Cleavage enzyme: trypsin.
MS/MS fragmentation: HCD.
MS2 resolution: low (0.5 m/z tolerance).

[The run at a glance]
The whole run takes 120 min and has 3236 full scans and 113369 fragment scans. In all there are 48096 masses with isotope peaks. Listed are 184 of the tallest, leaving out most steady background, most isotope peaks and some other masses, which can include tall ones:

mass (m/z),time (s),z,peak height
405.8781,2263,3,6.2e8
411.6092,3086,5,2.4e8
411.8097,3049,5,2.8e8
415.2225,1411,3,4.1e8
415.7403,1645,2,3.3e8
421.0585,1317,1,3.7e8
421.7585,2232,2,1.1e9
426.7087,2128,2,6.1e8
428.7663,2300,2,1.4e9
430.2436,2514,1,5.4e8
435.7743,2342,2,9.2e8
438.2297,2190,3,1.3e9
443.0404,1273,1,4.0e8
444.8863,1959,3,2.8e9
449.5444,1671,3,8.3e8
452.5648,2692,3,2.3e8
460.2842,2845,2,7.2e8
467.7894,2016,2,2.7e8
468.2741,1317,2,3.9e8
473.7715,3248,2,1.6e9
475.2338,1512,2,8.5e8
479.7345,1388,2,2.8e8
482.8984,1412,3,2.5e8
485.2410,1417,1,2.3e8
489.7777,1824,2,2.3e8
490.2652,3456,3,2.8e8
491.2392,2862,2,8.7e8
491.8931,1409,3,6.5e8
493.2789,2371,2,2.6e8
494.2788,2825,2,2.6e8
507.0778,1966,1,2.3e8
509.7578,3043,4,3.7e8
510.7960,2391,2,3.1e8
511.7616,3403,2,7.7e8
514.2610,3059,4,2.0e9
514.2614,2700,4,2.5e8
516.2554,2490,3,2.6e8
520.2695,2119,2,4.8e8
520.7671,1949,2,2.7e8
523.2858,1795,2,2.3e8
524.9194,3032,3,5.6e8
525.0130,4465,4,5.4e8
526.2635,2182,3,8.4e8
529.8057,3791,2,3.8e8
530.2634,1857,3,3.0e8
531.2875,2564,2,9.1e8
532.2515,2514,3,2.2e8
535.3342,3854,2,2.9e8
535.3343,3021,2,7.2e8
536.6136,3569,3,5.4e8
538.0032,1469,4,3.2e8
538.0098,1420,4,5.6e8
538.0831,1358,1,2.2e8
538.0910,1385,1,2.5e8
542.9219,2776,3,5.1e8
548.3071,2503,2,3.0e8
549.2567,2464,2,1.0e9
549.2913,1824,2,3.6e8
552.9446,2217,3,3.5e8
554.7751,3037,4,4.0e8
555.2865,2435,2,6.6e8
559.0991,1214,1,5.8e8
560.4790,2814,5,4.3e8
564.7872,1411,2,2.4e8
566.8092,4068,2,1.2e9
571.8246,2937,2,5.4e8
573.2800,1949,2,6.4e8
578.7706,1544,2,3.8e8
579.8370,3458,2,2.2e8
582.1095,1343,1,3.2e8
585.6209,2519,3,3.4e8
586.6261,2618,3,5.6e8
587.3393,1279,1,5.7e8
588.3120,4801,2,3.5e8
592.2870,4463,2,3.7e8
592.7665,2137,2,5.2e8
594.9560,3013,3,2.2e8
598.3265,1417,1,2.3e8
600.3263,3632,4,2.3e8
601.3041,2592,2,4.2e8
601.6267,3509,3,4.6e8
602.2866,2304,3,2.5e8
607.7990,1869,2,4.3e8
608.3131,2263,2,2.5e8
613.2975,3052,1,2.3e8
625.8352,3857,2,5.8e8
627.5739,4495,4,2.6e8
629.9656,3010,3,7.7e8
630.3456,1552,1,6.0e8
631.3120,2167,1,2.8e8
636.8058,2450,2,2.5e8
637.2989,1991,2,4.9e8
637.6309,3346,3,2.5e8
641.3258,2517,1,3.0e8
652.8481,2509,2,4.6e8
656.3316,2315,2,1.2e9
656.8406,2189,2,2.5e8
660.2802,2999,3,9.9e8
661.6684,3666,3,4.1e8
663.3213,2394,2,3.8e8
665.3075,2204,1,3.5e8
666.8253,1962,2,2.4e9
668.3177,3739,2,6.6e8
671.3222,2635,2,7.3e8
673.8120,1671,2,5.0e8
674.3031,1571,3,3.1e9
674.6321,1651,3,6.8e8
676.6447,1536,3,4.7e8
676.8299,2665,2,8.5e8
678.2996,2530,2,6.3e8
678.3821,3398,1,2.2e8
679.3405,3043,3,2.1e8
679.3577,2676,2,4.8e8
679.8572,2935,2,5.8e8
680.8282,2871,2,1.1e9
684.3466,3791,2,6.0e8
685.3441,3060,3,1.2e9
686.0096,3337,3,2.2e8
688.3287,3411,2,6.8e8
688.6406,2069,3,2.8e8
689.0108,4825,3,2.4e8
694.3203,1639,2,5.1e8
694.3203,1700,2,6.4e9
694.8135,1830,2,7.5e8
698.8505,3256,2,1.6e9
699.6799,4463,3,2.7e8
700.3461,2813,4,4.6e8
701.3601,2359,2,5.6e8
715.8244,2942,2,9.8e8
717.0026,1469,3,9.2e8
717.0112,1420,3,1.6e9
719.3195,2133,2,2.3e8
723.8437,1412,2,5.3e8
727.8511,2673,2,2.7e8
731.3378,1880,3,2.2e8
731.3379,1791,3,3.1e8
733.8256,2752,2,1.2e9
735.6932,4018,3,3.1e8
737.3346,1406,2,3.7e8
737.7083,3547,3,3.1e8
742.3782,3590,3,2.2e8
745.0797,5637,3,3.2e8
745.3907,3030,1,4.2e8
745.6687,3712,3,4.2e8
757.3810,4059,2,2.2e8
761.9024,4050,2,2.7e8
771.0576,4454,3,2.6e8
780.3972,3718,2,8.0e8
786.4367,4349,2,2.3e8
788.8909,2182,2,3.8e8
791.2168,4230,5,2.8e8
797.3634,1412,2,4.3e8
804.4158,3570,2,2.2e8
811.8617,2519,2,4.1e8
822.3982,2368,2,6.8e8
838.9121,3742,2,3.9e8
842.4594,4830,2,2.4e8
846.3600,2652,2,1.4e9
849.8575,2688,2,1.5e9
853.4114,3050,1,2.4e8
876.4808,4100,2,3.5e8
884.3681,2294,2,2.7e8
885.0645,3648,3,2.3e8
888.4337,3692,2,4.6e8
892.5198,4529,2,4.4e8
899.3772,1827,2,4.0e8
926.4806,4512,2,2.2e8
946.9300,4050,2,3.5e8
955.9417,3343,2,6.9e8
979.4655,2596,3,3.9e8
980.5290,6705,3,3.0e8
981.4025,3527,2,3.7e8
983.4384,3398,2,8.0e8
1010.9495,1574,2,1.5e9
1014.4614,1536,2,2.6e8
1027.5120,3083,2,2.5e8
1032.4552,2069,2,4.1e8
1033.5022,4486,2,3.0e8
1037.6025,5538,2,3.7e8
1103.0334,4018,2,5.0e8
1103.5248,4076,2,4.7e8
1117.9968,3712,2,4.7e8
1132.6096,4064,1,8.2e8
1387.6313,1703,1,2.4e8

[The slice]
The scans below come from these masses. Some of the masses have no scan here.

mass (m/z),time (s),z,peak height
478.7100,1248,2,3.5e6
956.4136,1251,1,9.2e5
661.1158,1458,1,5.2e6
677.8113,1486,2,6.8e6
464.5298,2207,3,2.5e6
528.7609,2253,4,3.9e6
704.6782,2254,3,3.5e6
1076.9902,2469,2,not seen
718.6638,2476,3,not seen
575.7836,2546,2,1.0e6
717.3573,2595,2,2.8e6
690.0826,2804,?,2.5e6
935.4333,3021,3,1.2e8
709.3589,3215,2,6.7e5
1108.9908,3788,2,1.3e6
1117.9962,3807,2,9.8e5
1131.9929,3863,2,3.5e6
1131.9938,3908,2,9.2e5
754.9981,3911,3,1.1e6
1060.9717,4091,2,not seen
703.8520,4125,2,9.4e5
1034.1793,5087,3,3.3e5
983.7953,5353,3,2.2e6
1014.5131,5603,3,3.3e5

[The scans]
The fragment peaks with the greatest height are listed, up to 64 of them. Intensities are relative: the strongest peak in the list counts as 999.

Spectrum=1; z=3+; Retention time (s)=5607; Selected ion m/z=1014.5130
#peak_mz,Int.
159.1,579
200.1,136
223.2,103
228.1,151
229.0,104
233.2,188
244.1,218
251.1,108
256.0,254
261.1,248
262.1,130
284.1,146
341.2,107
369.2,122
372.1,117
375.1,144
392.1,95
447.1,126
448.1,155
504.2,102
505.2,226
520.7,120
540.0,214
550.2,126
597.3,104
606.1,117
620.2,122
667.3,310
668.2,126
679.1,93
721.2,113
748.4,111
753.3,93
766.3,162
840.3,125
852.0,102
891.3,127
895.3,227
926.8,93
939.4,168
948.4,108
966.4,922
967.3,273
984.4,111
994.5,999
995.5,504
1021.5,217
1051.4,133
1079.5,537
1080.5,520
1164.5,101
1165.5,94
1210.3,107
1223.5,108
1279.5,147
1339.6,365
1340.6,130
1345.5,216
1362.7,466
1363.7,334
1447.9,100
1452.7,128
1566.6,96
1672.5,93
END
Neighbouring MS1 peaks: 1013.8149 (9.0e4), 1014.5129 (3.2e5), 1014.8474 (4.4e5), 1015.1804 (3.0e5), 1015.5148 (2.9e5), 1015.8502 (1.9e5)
Assigned peaks: y2 +DK = 262.1, y3 +L = 375.1, y4 +E = 504.2, y5 +Y = 667.3, y8 +PMV = 994.5, y10 +GI = 1164.5, y12 +PT = 1362.7, y15++ +LNL = 852.0, b2 +HL = 251.1, b5 +EGL = 550.2, b8 +SEE = 895.3, b8++ = 448.1, b9 +A = 966.4, b10 +I = 1079.5, b11++ +M = 606.1, b12 +E = 1339.6, b14 +LN = 1566.6, b15++ +L = 840.3, b17++ +PT = 939.4, y2-H2O = 244.1, b2-H2O = 233.2, b9-H2O = 948.4, a2 = 223.2, b7-H2O or y6-H2O = 748.4, y6 or b7 = 766.3, b13 or y26++ = 1452.7, y5 isotope = 668.2, b9 isotope = 967.3, y8 isotope = 995.5, y10 isotope = 1165.5, b12 isotope = 1340.6, y12 isotope = 1363.7
Match: HLEGLSEEAIMELNLPTGIPMVYELDK
Posterior probability: 99%

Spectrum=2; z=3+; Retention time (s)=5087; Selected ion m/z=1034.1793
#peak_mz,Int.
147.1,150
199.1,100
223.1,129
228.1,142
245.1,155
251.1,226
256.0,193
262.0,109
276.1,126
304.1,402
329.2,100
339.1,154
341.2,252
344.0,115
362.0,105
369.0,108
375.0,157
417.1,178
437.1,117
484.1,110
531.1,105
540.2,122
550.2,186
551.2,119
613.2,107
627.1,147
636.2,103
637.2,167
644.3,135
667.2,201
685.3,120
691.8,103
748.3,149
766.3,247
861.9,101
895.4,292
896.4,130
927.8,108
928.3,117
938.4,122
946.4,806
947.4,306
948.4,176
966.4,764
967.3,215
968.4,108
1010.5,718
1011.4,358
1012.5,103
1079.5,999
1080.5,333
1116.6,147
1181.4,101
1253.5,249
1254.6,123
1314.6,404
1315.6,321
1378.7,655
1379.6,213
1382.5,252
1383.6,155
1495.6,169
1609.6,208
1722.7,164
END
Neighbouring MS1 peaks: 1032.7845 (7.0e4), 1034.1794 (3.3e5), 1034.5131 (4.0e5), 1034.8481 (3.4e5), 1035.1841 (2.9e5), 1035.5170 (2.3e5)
Assigned peaks: -
Match: unassigned

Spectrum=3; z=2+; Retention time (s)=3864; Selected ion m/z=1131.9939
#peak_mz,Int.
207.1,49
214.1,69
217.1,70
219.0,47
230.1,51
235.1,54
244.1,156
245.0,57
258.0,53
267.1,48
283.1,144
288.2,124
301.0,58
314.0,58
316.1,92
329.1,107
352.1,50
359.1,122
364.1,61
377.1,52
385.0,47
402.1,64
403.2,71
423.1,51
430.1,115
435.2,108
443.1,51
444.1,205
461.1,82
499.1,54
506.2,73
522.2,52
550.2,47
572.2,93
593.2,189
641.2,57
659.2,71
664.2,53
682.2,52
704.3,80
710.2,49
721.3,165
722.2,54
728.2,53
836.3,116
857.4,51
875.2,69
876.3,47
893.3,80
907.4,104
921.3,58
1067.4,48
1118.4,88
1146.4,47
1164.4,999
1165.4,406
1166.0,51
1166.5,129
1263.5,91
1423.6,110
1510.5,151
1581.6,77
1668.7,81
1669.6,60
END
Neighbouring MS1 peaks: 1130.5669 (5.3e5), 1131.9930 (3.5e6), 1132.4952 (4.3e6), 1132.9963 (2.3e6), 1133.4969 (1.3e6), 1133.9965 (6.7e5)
Assigned peaks: y2 +PK = 244.1, y4 +S(+27.99)F = 506.2, y5 +S = 593.2, y6 +Q = 721.3, y7 +D = 836.3, y8 +A = 907.4, y9 +C(+57.02) = 1067.4, y10 +P = 1164.4, y11 +V = 1263.5, y12 +C(+57.02) = 1423.6, y13 +S = 1510.5, y14 +A = 1581.6, y15 +S = 1668.7, b3 +AAA = 214.1, b4 +S = 301.0, b7 +FFS = 682.2, y6-NH3 = 704.3, y10-H2O = 1146.4, b4-H2O = 283.1, b5-H2O = 430.1, b7-H2O = 664.2, y6 isotope = 722.2, y10 isotope = 1165.4, y15 isotope = 1669.6
Match: AAASFFSASC(+57.02)VPC(+57.02)ADQSS(+27.99)FPK
Posterior probability: 75%
Other possibilities: AAASFFSASC(+57.02)VPC(+57.02)ADQS(+27.99)SFPK 15%; something else 10%
Positional isomers that this scan does not fully resolve.

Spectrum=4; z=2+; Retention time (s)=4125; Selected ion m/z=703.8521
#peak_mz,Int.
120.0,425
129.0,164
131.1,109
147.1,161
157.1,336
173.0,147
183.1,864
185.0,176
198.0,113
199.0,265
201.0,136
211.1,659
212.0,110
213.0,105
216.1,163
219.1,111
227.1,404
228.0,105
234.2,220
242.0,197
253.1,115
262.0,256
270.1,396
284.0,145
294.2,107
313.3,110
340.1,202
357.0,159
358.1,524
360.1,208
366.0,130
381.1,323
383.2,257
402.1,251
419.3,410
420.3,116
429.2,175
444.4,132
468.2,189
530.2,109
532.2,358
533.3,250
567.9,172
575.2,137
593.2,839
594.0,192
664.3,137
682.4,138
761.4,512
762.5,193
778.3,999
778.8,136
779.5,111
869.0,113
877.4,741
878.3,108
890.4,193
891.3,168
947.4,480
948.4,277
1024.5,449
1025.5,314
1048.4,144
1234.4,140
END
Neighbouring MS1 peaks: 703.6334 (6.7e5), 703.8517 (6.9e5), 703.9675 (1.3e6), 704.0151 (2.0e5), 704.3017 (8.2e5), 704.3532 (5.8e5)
Assigned peaks: y1 +K = 147.1, y2 +S = 234.2, y3 +F = 381.1, y5 +PD = 593.2, y6 +A = 664.3, y8 +GG = 778.3, y9 +V = 877.4, y10 +F = 1024.5, b1 +(+43.01)-E = 173.0, b2 +P = 270.1, b3 +L = 383.2, b4 +F = 530.2, y1-H2O = 129.0, y2-H2O = 216.1, a2 = 242.0, imm(F) = 120.0, y5 isotope = 594.0, y9 isotope = 878.3, y10 isotope = 1025.5
Match: (+43.01)-EPLFVGGAPDFSK
Posterior probability: 90%

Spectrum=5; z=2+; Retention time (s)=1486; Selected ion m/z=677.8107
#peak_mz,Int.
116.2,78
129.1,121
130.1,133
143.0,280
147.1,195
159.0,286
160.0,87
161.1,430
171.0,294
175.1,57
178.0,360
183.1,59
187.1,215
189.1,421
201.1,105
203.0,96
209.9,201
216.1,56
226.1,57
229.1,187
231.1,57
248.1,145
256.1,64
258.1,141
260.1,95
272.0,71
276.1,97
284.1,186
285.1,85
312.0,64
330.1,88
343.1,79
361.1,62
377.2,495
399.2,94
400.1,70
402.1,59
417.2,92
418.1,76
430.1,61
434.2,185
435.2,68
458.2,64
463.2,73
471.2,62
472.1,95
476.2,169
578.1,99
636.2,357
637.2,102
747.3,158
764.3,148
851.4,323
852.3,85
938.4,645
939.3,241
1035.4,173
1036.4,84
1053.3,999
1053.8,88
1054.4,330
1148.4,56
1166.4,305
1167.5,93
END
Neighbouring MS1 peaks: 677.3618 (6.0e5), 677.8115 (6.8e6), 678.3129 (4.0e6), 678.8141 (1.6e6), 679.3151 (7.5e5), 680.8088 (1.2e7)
Assigned peaks: y1 +K = 147.1, y2 +E = 276.1, y3 +T = 377.2, y4 +V = 476.2, y5 +C(+57.02) = 636.2, y6 +Q = 764.3, y7 +S = 851.4, y8 +S = 938.4, y9 +D = 1053.3, y10 +L = 1166.4, b2 +ST = 189.1, b4 +LD = 417.2, y1-H2O = 129.1, y2-H2O = 258.1, y4-H2O = 458.2, y6-NH3 = 747.3, y9-H2O = 1035.4, y10-H2O = 1148.4, b2-H2O = 171.0, b3-H2O = 284.1, b4-H2O = 399.2, a2 = 161.1, y5 isotope = 637.2, y7 isotope = 852.3, y8 isotope = 939.3, y10 isotope = 1167.5
Match: STLDSSQC(+57.02)VTEK
Posterior probability: 99%

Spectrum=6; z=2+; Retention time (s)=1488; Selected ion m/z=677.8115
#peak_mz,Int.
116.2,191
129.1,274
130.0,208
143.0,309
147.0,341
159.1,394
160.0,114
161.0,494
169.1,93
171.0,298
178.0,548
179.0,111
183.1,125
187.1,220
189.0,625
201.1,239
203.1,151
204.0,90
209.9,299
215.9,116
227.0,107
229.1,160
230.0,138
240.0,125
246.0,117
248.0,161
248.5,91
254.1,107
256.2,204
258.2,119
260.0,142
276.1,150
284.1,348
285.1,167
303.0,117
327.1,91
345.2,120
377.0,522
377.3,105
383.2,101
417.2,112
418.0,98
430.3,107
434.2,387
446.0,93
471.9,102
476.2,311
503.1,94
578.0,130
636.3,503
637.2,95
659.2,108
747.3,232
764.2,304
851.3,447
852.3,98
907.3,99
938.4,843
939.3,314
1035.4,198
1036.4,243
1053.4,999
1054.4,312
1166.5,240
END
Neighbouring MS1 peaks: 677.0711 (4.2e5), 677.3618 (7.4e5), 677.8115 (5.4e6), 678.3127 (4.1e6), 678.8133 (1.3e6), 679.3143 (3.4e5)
Same precursor as scan 5 and at about the same time. The peaks in common include that scan's y3, y4, y5, y6, y7, y8, y9 and y10.
Assigned peaks: y1 +K = 147.0, y2 +E = 276.1, y3 +T = 377.0, y4 +V = 476.2, y5 +C(+57.02) = 636.3, y6 +Q = 764.2, y7 +S = 851.3, y8 +S = 938.4, y9 +D = 1053.4, y10 +L = 1166.5, b2 +ST = 189.0, b4 +LD = 417.2, y6-NH3 = 747.3, y9-H2O = 1035.4, y9-NH3 = 1036.4, b2-H2O = 171.0, b3-H2O = 284.1, a2 = 161.0, y5 isotope = 637.2, y7 isotope = 852.3, y8 isotope = 939.3, y9 isotope = 1054.4
Match: STLDSSQC(+57.02)VTEK
Posterior probability: 99%

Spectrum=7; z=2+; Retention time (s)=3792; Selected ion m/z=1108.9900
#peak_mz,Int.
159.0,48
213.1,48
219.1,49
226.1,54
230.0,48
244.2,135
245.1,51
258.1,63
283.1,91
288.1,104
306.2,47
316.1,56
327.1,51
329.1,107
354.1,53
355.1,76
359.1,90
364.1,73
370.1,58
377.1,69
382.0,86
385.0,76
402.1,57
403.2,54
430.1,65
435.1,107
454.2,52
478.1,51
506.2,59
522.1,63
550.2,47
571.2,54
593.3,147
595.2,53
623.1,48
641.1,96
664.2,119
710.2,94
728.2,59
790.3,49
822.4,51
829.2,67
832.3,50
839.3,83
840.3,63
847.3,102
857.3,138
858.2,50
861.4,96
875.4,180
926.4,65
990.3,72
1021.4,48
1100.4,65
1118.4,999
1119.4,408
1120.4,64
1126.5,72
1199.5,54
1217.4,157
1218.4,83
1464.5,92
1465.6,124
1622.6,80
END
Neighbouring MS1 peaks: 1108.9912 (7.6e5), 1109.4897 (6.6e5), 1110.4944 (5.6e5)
Assigned peaks: y2 +PK = 244.2, y4 +SF = 478.1, y7 +DQS(-18.01) = 790.3, y8 +A = 861.4, y9 +C(+57.02) = 1021.4, y10 +P = 1118.4, y11 +V = 1217.4, y13 +SC(+57.02) = 1464.5, y15 +SA = 1622.6, b6 = 595.2, y2-H2O = 226.1, y11-H2O = 1199.5, b4-H2O = 283.1, b5-H2O = 430.1, b7-H2O = 664.2, b9-H2O = 822.4, y10 isotope = 1119.4, y11 isotope = 1218.4
Match: AAASFFSASC(+57.02)VPC(+57.02)ADQS(-18.01)SFPK
Posterior probability: 50%
Other possibilities: AAASFFSASC(+57.02)VPC(+57.02)AD(-18.01)QSSFPK 30%; AAASFFSASC(+57.02)VPC(+57.02)ADQSS(-18.01)FPK 5%
Positional isomers that this scan does not fully resolve.

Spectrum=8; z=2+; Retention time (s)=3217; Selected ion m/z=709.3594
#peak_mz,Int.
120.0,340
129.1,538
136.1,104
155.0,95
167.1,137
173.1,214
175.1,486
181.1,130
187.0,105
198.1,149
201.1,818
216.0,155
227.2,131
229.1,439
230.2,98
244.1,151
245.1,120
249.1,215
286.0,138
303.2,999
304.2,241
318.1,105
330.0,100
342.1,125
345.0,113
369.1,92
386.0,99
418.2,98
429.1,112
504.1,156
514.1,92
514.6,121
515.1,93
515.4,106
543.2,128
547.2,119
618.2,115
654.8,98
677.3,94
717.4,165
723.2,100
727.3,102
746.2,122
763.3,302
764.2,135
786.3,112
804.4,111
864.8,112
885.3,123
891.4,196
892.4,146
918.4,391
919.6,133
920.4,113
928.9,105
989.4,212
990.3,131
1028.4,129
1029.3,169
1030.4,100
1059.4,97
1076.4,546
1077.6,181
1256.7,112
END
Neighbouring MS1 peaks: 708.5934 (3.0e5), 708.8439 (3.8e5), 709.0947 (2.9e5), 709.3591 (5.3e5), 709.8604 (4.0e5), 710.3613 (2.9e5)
Assigned peaks: y1 +R = 175.1, y4 +PMT = 504.1, y5 +N = 618.2, y6 +V = 717.4, y7 +S = 804.4, y8 +N = 918.4, y9 +A = 989.4, y10 +S = 1076.4, b2 +DL = 229.1, b3 +L = 342.1, b4 +S = 429.1, y10-NH3 = 1059.4, a2 = 201.1, y9 isotope = 990.3, y10 isotope = 1077.6
Match: DLLSANSVNPMTR
Posterior probability: 99%

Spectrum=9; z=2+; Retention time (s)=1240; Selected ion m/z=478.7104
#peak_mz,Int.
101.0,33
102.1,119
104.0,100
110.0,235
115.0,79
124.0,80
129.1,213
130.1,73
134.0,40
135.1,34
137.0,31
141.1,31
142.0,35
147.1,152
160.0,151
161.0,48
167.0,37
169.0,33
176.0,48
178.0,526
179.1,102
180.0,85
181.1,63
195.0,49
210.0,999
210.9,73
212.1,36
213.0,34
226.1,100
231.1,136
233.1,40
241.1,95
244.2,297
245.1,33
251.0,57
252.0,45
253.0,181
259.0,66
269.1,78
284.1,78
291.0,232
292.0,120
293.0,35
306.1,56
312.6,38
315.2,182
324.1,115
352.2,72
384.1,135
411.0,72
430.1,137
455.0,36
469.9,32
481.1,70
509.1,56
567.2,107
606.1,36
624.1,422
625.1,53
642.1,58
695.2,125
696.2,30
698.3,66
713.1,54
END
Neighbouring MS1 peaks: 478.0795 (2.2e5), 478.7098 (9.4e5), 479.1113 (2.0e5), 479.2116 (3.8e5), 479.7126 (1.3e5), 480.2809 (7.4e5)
Assigned peaks: y1 +K = 147.1, y2 +P = 244.2, y3 +A = 315.2, y4 +D = 430.1, y5 +H = 567.2, y5++ = 284.1, y6 +M = 698.3, b2 +EE = 259.0, b5 +MHD = 642.1, b6 +A = 713.1, y1-H2O = 129.1, y2-H2O = 226.1, b2-H2O = 241.1, b4-H2O = 509.1, b5-H2O = 624.1, b6-H2O = 695.2, a1 = 102.1, a2 = 231.1, imm(M) = 104.0, imm(H) = 110.0, b5-H2O isotope = 625.1, b6-H2O isotope = 696.2
Match: EEMHDAPK
Posterior probability: 99%

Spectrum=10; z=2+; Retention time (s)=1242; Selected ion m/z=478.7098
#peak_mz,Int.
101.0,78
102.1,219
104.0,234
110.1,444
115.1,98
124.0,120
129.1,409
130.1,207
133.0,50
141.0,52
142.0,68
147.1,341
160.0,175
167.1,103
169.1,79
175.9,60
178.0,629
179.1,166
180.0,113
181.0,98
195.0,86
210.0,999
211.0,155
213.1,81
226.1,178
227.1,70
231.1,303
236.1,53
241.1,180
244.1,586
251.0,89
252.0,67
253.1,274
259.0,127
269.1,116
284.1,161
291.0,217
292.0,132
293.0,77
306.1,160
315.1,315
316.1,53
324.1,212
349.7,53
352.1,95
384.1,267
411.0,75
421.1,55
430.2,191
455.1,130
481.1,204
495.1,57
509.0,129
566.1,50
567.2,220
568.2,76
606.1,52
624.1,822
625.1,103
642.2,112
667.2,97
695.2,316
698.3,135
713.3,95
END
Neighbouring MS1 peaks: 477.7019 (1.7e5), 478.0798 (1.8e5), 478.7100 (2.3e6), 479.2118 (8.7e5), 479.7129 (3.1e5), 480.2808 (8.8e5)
Same precursor as scan 9 and at about the same time. The peaks in common include scan 9's b6, y1, y2, y3, y4, y5, y5++ and y6.
Assigned peaks: y1 +K = 147.1, y2 +P = 244.1, y3 +A = 315.1, y4 +D = 430.2, y5 +H = 567.2, y5++ = 284.1, y6 +M = 698.3, y6++ = 349.7, b2 +EE = 259.0, b5 +MHD = 642.2, b6 +A = 713.3, y1-H2O = 129.1, y2-H2O = 226.1, b2-H2O = 241.1, b5-H2O = 624.1, b6-H2O = 695.2, a1 = 102.1, a2 = 231.1, imm(M) = 104.0, imm(H) = 110.1, y5 isotope = 568.2, b5-H2O isotope = 625.1
Match: EEMHDAPK
Posterior probability: 99%

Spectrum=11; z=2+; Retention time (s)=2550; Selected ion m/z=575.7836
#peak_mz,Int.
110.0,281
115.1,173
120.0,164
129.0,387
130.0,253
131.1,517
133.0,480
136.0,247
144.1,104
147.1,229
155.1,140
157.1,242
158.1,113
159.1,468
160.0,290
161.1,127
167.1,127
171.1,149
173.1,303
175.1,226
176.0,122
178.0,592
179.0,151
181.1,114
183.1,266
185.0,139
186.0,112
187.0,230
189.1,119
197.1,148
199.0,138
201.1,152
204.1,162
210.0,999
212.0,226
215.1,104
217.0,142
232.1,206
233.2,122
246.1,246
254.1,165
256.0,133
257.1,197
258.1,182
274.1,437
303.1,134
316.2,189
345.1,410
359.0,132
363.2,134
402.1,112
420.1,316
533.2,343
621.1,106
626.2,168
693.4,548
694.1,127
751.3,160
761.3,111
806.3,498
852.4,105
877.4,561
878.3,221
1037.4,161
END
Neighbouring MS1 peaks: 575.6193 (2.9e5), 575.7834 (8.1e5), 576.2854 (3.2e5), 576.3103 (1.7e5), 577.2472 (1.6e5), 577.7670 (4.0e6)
Assigned peaks: y1 +K = 147.1, y3 +SE = 363.2, y4 +G = 420.1, y5 +I = 533.2, y6 +C(+57.02) = 693.4, y7 +L = 806.3, y8 +A = 877.4, y9 +C(+57.02) = 1037.4, b2 +LC(+57.02) = 274.1, b3 +A = 345.1, y1-H2O = 129.0, y4-H2O = 402.1, b2-H2O = 256.0, a2 = 246.1, y8 isotope = 878.3
Match: LC(+57.02)ALC(+57.02)IGSEK
Posterior probability: 99%

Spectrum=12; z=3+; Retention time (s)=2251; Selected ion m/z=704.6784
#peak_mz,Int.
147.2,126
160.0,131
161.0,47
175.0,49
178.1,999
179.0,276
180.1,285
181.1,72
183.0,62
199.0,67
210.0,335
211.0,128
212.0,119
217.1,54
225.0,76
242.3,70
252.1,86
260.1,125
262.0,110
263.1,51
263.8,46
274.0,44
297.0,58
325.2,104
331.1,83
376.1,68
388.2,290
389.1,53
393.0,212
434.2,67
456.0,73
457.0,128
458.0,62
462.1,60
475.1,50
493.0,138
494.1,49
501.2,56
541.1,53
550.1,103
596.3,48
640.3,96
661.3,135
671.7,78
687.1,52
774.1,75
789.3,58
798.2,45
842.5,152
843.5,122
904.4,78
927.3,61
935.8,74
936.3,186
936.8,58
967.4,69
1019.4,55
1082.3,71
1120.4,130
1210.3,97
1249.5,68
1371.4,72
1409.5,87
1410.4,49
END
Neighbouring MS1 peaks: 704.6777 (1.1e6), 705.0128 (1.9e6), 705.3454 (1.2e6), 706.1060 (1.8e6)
Assigned peaks: y1 +K = 147.2, y2 +L = 260.1, y3 +A = 331.1, y4 +G = 388.2, y6 +C(+57.02)I = 661.3, y7 +Q = 789.3, y8 +D = 904.4, y9 +D = 1019.4, y10 +T = 1120.4, y11 +E = 1249.5, y12 +C(+57.02) = 1409.5, y16++ = 936.3, b2-NH3 = 225.0, b4-H2O = 434.2, y4 isotope = 389.1, y12 isotope = 1410.4
Match: LKPLNHC(+57.02)ETDDQC(+57.02)IGALK
Posterior probability: 99%

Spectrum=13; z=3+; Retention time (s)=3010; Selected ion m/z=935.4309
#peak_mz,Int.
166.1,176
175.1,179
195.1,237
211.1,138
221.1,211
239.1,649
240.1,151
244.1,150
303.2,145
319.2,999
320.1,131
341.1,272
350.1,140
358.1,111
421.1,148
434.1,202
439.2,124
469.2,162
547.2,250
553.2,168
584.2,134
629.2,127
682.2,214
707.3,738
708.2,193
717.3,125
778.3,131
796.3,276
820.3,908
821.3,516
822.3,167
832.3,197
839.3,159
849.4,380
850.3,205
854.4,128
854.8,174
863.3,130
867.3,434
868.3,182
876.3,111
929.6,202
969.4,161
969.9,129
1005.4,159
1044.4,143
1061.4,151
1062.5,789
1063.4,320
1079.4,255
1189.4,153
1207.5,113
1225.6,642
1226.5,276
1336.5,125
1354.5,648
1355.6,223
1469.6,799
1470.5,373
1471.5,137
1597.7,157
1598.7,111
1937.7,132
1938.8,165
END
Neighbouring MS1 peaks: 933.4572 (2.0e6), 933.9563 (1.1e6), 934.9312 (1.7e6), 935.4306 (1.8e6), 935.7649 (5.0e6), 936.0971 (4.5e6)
Assigned peaks: y1 +R = 175.1, y3 +GS = 319.2, y4 +D = 434.1, y5 +L = 547.2, y6 +C(+57.02) = 707.3, y7 +L = 820.3, y9 +EL = 1062.5, y10 +Y = 1225.6, y11 +E = 1354.5, y12 +D = 1469.6, y13 +K = 1597.7, y16 +PDQ = 1937.7, y16++ = 969.4, y17++ +A = 1005.4, b2 +HT = 239.1, b4 +TV = 439.2, b5 +N = 553.2, b6 +E = 682.2, b7 +N = 796.3, b8 +A = 867.3, b10 +PD = 1079.4, b11 +Q = 1207.5, y2-H2O = 244.1, y9-H2O = 1044.4, y11-H2O = 1336.5, y14-H2O++ = 854.4, b2-H2O = 221.1, b4-H2O = 421.1, b7-H2O = 778.3, b8-H2O = 849.4, b10-H2O = 1061.4, b11-H2O = 1189.4, a2 = 211.1, a8 = 839.3, b13-NH3++ or b13-H2O++ = 717.3, precursor-H2O+++ = 929.6, y6 isotope = 708.2, y7 isotope = 821.3, b8 isotope = 868.3, y9 isotope = 1063.4, y10 isotope = 1226.5, y11 isotope = 1355.6, y12 isotope = 1470.5, y13 isotope = 1598.7, y16 isotope = 1938.8
Match: HTTVNENAPDQKDEYELLC(+57.02)LDGSR
Posterior probability: 99%

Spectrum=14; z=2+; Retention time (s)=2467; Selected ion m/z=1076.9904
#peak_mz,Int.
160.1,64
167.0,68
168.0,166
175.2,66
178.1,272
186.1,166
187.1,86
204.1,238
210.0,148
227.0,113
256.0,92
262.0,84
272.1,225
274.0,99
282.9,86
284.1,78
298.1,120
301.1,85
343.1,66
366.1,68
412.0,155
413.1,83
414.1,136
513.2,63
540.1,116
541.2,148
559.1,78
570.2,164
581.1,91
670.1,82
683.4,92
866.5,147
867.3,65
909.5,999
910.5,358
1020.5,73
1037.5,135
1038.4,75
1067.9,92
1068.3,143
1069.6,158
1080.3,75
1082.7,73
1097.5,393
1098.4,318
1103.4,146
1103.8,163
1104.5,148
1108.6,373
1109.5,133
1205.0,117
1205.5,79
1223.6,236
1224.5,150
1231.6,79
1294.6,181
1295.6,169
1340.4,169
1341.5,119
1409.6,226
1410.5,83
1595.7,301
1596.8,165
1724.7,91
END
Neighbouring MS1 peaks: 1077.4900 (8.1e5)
Assigned peaks: y1 +R = 175.2, y2 +P = 272.1, y3 +A = 343.1, y4 +A = 414.1, y5 +V = 513.2, y6 +G = 570.2, y7 +L = 683.4, y9 +PE = 909.5, y10 +Q = 1037.5, y11 +A = 1108.6, y12 +D = 1223.6, y13 +A = 1294.6, y14 +D = 1409.6, y16 +GE = 1595.7, y17 +E = 1724.7, b3 +QDG = 301.1, b13 = 1341.5, y10-NH3 = 1020.5, y12-H2O = 1205.5, b2-NH3 = 227.0, b3-H2O = 282.9, b4-NH3 = 412.0, b5-H2O = 540.1, b5-NH3 = 541.2, precursor-H2O++ = 1067.9, y9 isotope = 910.5, y10 isotope = 1038.4, y11 isotope = 1109.5, y12 isotope = 1224.5, y13 isotope = 1295.6, y14 isotope = 1410.5, y16 isotope = 1596.8
Match: QDGQEGEDADAQPELGVAAPR
Posterior probability: 99%

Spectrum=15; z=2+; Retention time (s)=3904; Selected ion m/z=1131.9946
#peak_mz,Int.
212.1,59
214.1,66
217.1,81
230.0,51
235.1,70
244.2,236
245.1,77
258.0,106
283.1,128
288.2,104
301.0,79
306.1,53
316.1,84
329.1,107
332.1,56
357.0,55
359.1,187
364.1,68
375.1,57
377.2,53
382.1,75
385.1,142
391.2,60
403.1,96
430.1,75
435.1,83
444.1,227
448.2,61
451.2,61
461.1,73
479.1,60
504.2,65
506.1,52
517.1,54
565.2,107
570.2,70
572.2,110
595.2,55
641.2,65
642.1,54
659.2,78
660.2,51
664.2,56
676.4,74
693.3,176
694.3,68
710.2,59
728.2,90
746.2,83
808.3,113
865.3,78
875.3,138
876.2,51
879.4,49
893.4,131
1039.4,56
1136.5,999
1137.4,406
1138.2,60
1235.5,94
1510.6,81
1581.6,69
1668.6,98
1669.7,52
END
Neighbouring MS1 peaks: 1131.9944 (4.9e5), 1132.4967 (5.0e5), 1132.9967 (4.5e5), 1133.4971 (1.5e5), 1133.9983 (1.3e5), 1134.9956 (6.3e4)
Assigned peaks: y2 +PK = 244.2, y3 +F = 391.2, y5 +SS = 565.2, y6 +Q = 693.3, y7 +D = 808.3, y8 +A = 879.4, y9 +C(+57.02) = 1039.4, y10 +P = 1136.5, y11 +V = 1235.5, y13 +S(+27.99)C(+57.02) = 1510.6, y14 +A = 1581.6, y15 +S = 1668.6, b3 +AAA = 214.1, b4 +S = 301.0, b5 +F = 448.2, b6 +F = 595.2, y6-NH3 = 676.4, b4-H2O = 283.1, b5-H2O = 430.1, b7-H2O = 664.2, y6 isotope = 694.3, y10 isotope = 1137.4, y15 isotope = 1669.7
Match: AAASFFSAS(+27.99)C(+57.02)VPC(+57.02)ADQSSFPK
Posterior probability: 90%

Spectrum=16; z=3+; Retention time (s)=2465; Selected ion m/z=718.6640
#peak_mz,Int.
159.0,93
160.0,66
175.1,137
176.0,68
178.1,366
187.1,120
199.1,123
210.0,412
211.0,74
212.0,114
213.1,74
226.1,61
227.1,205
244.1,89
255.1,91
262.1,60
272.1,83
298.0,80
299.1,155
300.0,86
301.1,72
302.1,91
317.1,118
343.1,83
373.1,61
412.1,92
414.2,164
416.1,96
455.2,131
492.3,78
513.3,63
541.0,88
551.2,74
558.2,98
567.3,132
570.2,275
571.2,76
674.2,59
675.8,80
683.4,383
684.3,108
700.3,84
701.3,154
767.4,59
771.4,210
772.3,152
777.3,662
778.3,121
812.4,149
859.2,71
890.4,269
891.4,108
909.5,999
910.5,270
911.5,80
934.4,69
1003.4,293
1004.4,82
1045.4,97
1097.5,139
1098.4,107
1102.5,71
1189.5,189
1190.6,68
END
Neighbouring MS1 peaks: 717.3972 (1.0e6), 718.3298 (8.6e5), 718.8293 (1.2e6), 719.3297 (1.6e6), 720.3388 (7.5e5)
Assigned peaks: y1 +R = 175.1, y2 +P = 272.1, y3 +A = 343.1, y4 +A = 414.2, y5 +V = 513.3, y6 +G = 570.2, y7 +L = 683.4, y8 +E = 812.4, y9 +P = 909.5, y9++ = 455.2, b2 +QD = 244.1, b3 +G = 301.1, b5 +QE = 558.2, b8 +GED = 859.2, b10 +AD = 1045.4, y2-NH3 = 255.1, b2-H2O = 226.1, b2-NH3 = 227.1, b4-NH3 = 412.1, b5-NH3 = 541.0, y6 isotope = 571.2, y7 isotope = 684.3, y9 isotope = 910.5
Match: QDGQEGEDADAQPELGVAAPR as its M+1 isotope
Posterior probability: 99%

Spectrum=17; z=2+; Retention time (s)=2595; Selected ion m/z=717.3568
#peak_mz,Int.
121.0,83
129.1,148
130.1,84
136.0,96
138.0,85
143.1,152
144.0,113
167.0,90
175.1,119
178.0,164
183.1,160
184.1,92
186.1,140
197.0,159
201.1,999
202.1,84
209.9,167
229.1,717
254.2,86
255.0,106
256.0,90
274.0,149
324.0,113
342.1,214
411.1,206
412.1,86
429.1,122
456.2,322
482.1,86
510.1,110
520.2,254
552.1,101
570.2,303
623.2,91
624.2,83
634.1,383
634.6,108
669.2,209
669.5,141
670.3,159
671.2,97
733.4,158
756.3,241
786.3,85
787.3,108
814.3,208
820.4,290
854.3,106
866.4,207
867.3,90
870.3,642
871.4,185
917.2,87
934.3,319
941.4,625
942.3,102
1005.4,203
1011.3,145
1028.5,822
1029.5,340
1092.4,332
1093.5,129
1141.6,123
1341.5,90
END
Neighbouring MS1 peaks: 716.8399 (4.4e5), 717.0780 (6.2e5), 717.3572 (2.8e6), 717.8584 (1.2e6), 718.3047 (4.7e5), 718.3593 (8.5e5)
Against scan 8, the neutral mass is about 15.99 Da heavier. Shared peaks include scan 8's b2, b3, b4 and y1. Shifted by that mass: that scan's y4 to 520.2, y5 to 634.1, y6 to 733.4, y7 to 820.4, y8 to 934.3.
Assigned peaks: y1 +R = 175.1, y4 +PM(+15.99)T = 520.2, y5 +N = 634.1, y6 +V = 733.4, y7 +S = 820.4, y8 +N = 934.3, y9 +A = 1005.4, y10 +S = 1092.4, b2 +DL = 229.1, b3 +L = 342.1, b4 +S = 429.1, b10 = 1011.3, b3-H2O = 324.0, b4-H2O = 411.1, b5-H2O = 482.1, a2 = 201.1, y10 isotope = 1093.5
Match: DLLSANSVNPM(+15.99)TR
Posterior probability: 99%

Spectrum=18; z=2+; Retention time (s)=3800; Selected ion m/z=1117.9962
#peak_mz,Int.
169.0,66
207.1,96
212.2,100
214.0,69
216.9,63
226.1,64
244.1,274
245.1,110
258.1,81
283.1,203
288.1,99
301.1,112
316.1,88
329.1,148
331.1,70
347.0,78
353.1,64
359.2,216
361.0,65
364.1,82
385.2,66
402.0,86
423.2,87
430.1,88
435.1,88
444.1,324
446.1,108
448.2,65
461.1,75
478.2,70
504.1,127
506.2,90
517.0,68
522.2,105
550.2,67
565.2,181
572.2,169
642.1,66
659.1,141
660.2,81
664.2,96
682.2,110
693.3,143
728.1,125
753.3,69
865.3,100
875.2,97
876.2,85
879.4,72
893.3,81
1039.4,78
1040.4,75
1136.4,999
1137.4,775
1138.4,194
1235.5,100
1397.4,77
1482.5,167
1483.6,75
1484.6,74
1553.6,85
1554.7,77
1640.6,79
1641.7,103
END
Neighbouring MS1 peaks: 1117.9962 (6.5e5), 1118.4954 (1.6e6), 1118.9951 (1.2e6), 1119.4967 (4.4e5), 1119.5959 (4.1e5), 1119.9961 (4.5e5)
Against scan 15, this peptide measures about 28.00 Da lighter. Recurring here: scan 15's b5, y2, y5, y6, y8, y9, y10 and y11. Moved by the same mass: that scan's y13 to 1482.5, y14 to 1553.6, y15 to 1640.6.
Assigned peaks: y2 +PK = 244.1, y4 +SF = 478.2, y5 +S = 565.2, y6 +Q = 693.3, y8 +AD = 879.4, y9 +C(+57.02) = 1039.4, y10 +P = 1136.4, y11 +V = 1235.5, y13 +SC(+57.02) = 1482.5, y14 +A = 1553.6, y15 +S = 1640.6, b3 +AAA = 214.0, b4 +S = 301.1, b5 +F = 448.2, b7 +FS = 682.2, b8 +A = 753.3, y2-H2O = 226.1, y4-NH3 = 461.1, b4-H2O = 283.1, b5-H2O = 430.1, b7-H2O = 664.2, y10 isotope = 1137.4, y13 isotope = 1483.6, y14 isotope = 1554.7
Match: AAASFFSASC(+57.02)VPC(+57.02)ADQSSFPK
Posterior probability: 99%

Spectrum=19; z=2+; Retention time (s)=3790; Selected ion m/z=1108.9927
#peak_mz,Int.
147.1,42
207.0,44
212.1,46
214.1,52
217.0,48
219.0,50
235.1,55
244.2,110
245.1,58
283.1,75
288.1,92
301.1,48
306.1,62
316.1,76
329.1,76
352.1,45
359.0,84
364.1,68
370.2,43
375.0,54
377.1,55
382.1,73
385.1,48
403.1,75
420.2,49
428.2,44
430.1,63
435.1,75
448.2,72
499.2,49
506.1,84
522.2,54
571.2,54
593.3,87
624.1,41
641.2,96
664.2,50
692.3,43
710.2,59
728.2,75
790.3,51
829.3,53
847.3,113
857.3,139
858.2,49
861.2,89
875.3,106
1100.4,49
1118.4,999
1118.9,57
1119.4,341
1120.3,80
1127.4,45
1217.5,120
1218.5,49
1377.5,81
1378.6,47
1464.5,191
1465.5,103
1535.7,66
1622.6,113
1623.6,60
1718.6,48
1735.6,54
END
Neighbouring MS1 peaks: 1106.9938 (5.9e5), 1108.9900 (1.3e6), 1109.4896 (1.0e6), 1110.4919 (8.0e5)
Assigned peaks: y1 +K = 147.1, y2 +P = 244.2, y7 = 790.3, y8 +A = 861.2, y10 +PC(+57.02) = 1118.4, y11 +V = 1217.5, y12 +C(+57.02) = 1377.5, y13 +S = 1464.5, y14 +A = 1535.7, y15 +S = 1622.6, b3 +AAA = 214.1, b4 +S = 301.1, b5 +F = 448.2, b4-H2O = 283.1, b5-H2O = 430.1, b7-H2O = 664.2, a5 = 420.2, y11 isotope = 1218.5, y12 isotope = 1378.6, y13 isotope = 1465.5, y15 isotope = 1623.6
Match: AAASFFSASC(+57.02)VPC(+57.02)ADQSS(-18.01)FPK
Posterior probability: 35%
Other possibilities: AAASFFSASC(+57.02)VPC(+57.02)ADQS(-18.01)SFPK 30%; AAASFFSASC(+57.02)VPC(+57.02)AD(-18.01)QSSFPK 15%; something else 20%
Positional isomers that this scan does not fully resolve.

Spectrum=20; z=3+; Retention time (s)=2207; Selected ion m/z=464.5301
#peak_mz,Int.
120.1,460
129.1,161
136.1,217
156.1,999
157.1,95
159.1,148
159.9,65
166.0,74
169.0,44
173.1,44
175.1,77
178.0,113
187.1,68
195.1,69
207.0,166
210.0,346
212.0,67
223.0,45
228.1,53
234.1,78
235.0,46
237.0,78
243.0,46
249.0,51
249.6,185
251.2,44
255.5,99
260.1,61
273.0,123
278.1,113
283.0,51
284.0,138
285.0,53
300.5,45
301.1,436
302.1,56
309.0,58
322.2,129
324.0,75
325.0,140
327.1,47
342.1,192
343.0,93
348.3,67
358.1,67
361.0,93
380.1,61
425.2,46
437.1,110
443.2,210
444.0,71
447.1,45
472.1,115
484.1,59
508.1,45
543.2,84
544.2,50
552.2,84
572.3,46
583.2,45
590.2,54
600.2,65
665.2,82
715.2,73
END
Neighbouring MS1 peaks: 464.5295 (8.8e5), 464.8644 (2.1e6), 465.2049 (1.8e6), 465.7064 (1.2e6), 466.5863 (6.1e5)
Assigned peaks: y1 +H = 156.1, y2 +W = 342.1, y3 +T = 443.2, y4 +F = 590.2, b2 +YH = 301.1, b4 +GN = 472.1, b5 +A = 543.2, b6 +G = 600.2, b7 +D = 715.2, imm(F) = 120.1, imm(Y) = 136.1, imm(W) = 159.1, y3 isotope = 444.0
Match: YHGNAGDSFTWH
Posterior probability: 99%

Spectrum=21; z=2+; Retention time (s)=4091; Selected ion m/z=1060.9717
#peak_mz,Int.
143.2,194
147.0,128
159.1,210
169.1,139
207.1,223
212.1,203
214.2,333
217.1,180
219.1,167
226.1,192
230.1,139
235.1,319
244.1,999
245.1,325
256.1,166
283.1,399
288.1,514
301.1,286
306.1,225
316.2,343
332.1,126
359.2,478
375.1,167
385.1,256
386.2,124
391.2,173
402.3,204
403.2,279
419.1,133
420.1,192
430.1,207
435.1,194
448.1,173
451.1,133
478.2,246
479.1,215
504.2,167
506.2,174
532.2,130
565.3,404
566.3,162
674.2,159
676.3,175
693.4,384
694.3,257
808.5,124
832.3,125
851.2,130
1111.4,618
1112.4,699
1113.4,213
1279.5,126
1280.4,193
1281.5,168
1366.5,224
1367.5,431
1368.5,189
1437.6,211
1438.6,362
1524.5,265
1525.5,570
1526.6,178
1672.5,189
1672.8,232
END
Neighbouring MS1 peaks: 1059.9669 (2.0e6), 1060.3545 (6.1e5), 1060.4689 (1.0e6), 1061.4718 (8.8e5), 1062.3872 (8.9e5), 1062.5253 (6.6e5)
Against scan 18, this peptide measures about 114.05 Da lighter. Recurring here: that scan's b3, b4, b5, y2, y4, y5 and y6. Moved by the same mass: scan 18's y13 to 1368.5.
Assigned peaks: y1 +K = 147.0, y2 +P = 244.1, y3 +F = 391.2, y4 +S = 478.2, y5 +S = 565.3, y6 +Q = 693.4, y7 +D = 808.5, y13 = 1368.5, b2 +AA = 143.2, b3 +A = 214.2, b4 +S = 301.1, b5 +F = 448.1, y2-H2O = 226.1, y6-NH3 = 676.3, b4-H2O = 283.1, y5 isotope = 566.3
Match: AAASFFSASCVPCADQSSFPK
Posterior probability: 99%

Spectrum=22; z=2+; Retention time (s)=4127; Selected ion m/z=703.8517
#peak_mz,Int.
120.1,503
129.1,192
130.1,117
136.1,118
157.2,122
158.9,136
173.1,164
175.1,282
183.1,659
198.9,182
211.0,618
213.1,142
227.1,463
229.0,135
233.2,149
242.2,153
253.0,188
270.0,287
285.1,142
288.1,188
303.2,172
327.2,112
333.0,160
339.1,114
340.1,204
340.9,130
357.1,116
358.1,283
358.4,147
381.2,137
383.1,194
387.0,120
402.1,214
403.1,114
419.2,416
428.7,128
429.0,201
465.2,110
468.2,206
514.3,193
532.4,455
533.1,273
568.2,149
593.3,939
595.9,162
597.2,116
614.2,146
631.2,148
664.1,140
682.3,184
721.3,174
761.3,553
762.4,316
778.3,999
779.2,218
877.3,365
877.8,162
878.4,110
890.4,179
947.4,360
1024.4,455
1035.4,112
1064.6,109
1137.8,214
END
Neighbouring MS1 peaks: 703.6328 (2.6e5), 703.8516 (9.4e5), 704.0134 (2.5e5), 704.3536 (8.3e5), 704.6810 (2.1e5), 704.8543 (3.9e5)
Same precursor as scan 4 and at about the same time. Recurring here: scan 4's b2, b3, y3, y5, y6, y8, y9 and y10.
Assigned peaks: y3 +FSK = 381.2, y5 +PD = 593.3, y6 +A = 664.1, y7 +G = 721.3, y8 +G = 778.3, y9 +V = 877.3, y10 +F = 1024.4, b1 +(+43.01)-E = 173.1, b2 +P = 270.0, b3 +L = 383.1, y1-H2O = 129.1, y8-NH3 = 761.3, imm(F) = 120.1, y8-NH3 isotope = 762.4, y8 isotope = 779.2
Match: (+43.01)-EPLFVGGAPDFSK
Posterior probability: 90%

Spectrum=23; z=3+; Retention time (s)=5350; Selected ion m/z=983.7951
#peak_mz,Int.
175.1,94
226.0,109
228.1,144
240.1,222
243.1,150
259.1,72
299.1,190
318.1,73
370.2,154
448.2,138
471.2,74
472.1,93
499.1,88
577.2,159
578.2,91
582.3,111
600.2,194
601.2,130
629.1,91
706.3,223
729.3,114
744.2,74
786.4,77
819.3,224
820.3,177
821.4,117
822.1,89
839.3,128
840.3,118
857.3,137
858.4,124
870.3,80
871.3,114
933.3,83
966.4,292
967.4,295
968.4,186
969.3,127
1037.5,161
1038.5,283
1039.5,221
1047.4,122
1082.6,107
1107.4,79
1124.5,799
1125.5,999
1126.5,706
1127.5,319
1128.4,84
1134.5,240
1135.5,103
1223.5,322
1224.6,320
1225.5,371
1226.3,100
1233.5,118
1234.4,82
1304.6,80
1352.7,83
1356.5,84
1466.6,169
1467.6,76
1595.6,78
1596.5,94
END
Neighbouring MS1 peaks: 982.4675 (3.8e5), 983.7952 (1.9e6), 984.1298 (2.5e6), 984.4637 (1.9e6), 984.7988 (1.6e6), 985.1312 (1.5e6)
Assigned peaks: y1 +R = 175.1, y3 +IC(+57.02) = 448.2, y4 +E = 577.2, y5 +E = 706.3, y6 +L = 819.3, y7 +F = 966.4, y8 +A = 1037.5, y9 +S = 1124.5, y10 +V = 1223.5, y18++ = 1047.4, b6 = 600.2, b7 +E = 729.3, b8 +Q = 857.3, b11 +PAG = 1082.6, y2-NH3 = 318.1, y9-NH3 = 1107.4, b2-H2O = 240.1, b6-H2O = 582.3, b8-H2O = 839.3, b12-NH3 = 1225.5, b14-H2O = 1466.6, b12-NH3 isotope = 1226.3
Match: EKPTGSEQPAGC(+57.02)LENQVSAFLEEIC(+57.02)R
Posterior probability: 99%

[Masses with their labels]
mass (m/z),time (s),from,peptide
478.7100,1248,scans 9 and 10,EEMHDAPK
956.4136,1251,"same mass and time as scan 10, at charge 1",EEMHDAPK
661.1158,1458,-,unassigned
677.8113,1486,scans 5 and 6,STLDSSQC(+57.02)VTEK
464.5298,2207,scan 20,YHGNAGDSFTWH
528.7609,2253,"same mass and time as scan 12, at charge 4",LKPLNHC(+57.02)ETDDQC(+57.02)IGALK
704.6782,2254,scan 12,LKPLNHC(+57.02)ETDDQC(+57.02)IGALK
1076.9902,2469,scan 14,QDGQEGEDADAQPELGVAAPR
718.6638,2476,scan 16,QDGQEGEDADAQPELGVAAPR as its M+1 isotope
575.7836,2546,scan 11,LC(+57.02)ALC(+57.02)IGSEK
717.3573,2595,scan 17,DLLSANSVNPM(+15.99)TR
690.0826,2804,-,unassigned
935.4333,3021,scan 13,HTTVNENAPDQKDEYELLC(+57.02)LDGSR
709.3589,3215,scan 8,DLLSANSVNPMTR
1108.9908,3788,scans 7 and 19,AAASFFSASC(+57.02)VPC(+57.02)ADQS(-18.01)SFPK (site uncertain)
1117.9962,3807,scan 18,AAASFFSASC(+57.02)VPC(+57.02)ADQSSFPK
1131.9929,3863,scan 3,AAASFFSASC(+57.02)VPC(+57.02)ADQSS(+27.99)FPK (site uncertain)
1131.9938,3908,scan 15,AAASFFSAS(+27.99)C(+57.02)VPC(+57.02)ADQSSFPK
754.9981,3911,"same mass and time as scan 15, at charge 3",AAASFFSAS(+27.99)C(+57.02)VPC(+57.02)ADQSSFPK
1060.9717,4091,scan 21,AAASFFSASCVPCADQSSFPK
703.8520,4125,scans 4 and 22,(+43.01)-EPLFVGGAPDFSK
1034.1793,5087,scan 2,unassigned
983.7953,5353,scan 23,EKPTGSEQPAGC(+57.02)LENQVSAFLEEIC(+57.02)R
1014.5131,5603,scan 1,HLEGLSEEAIMELNLPTGIPMVYELDK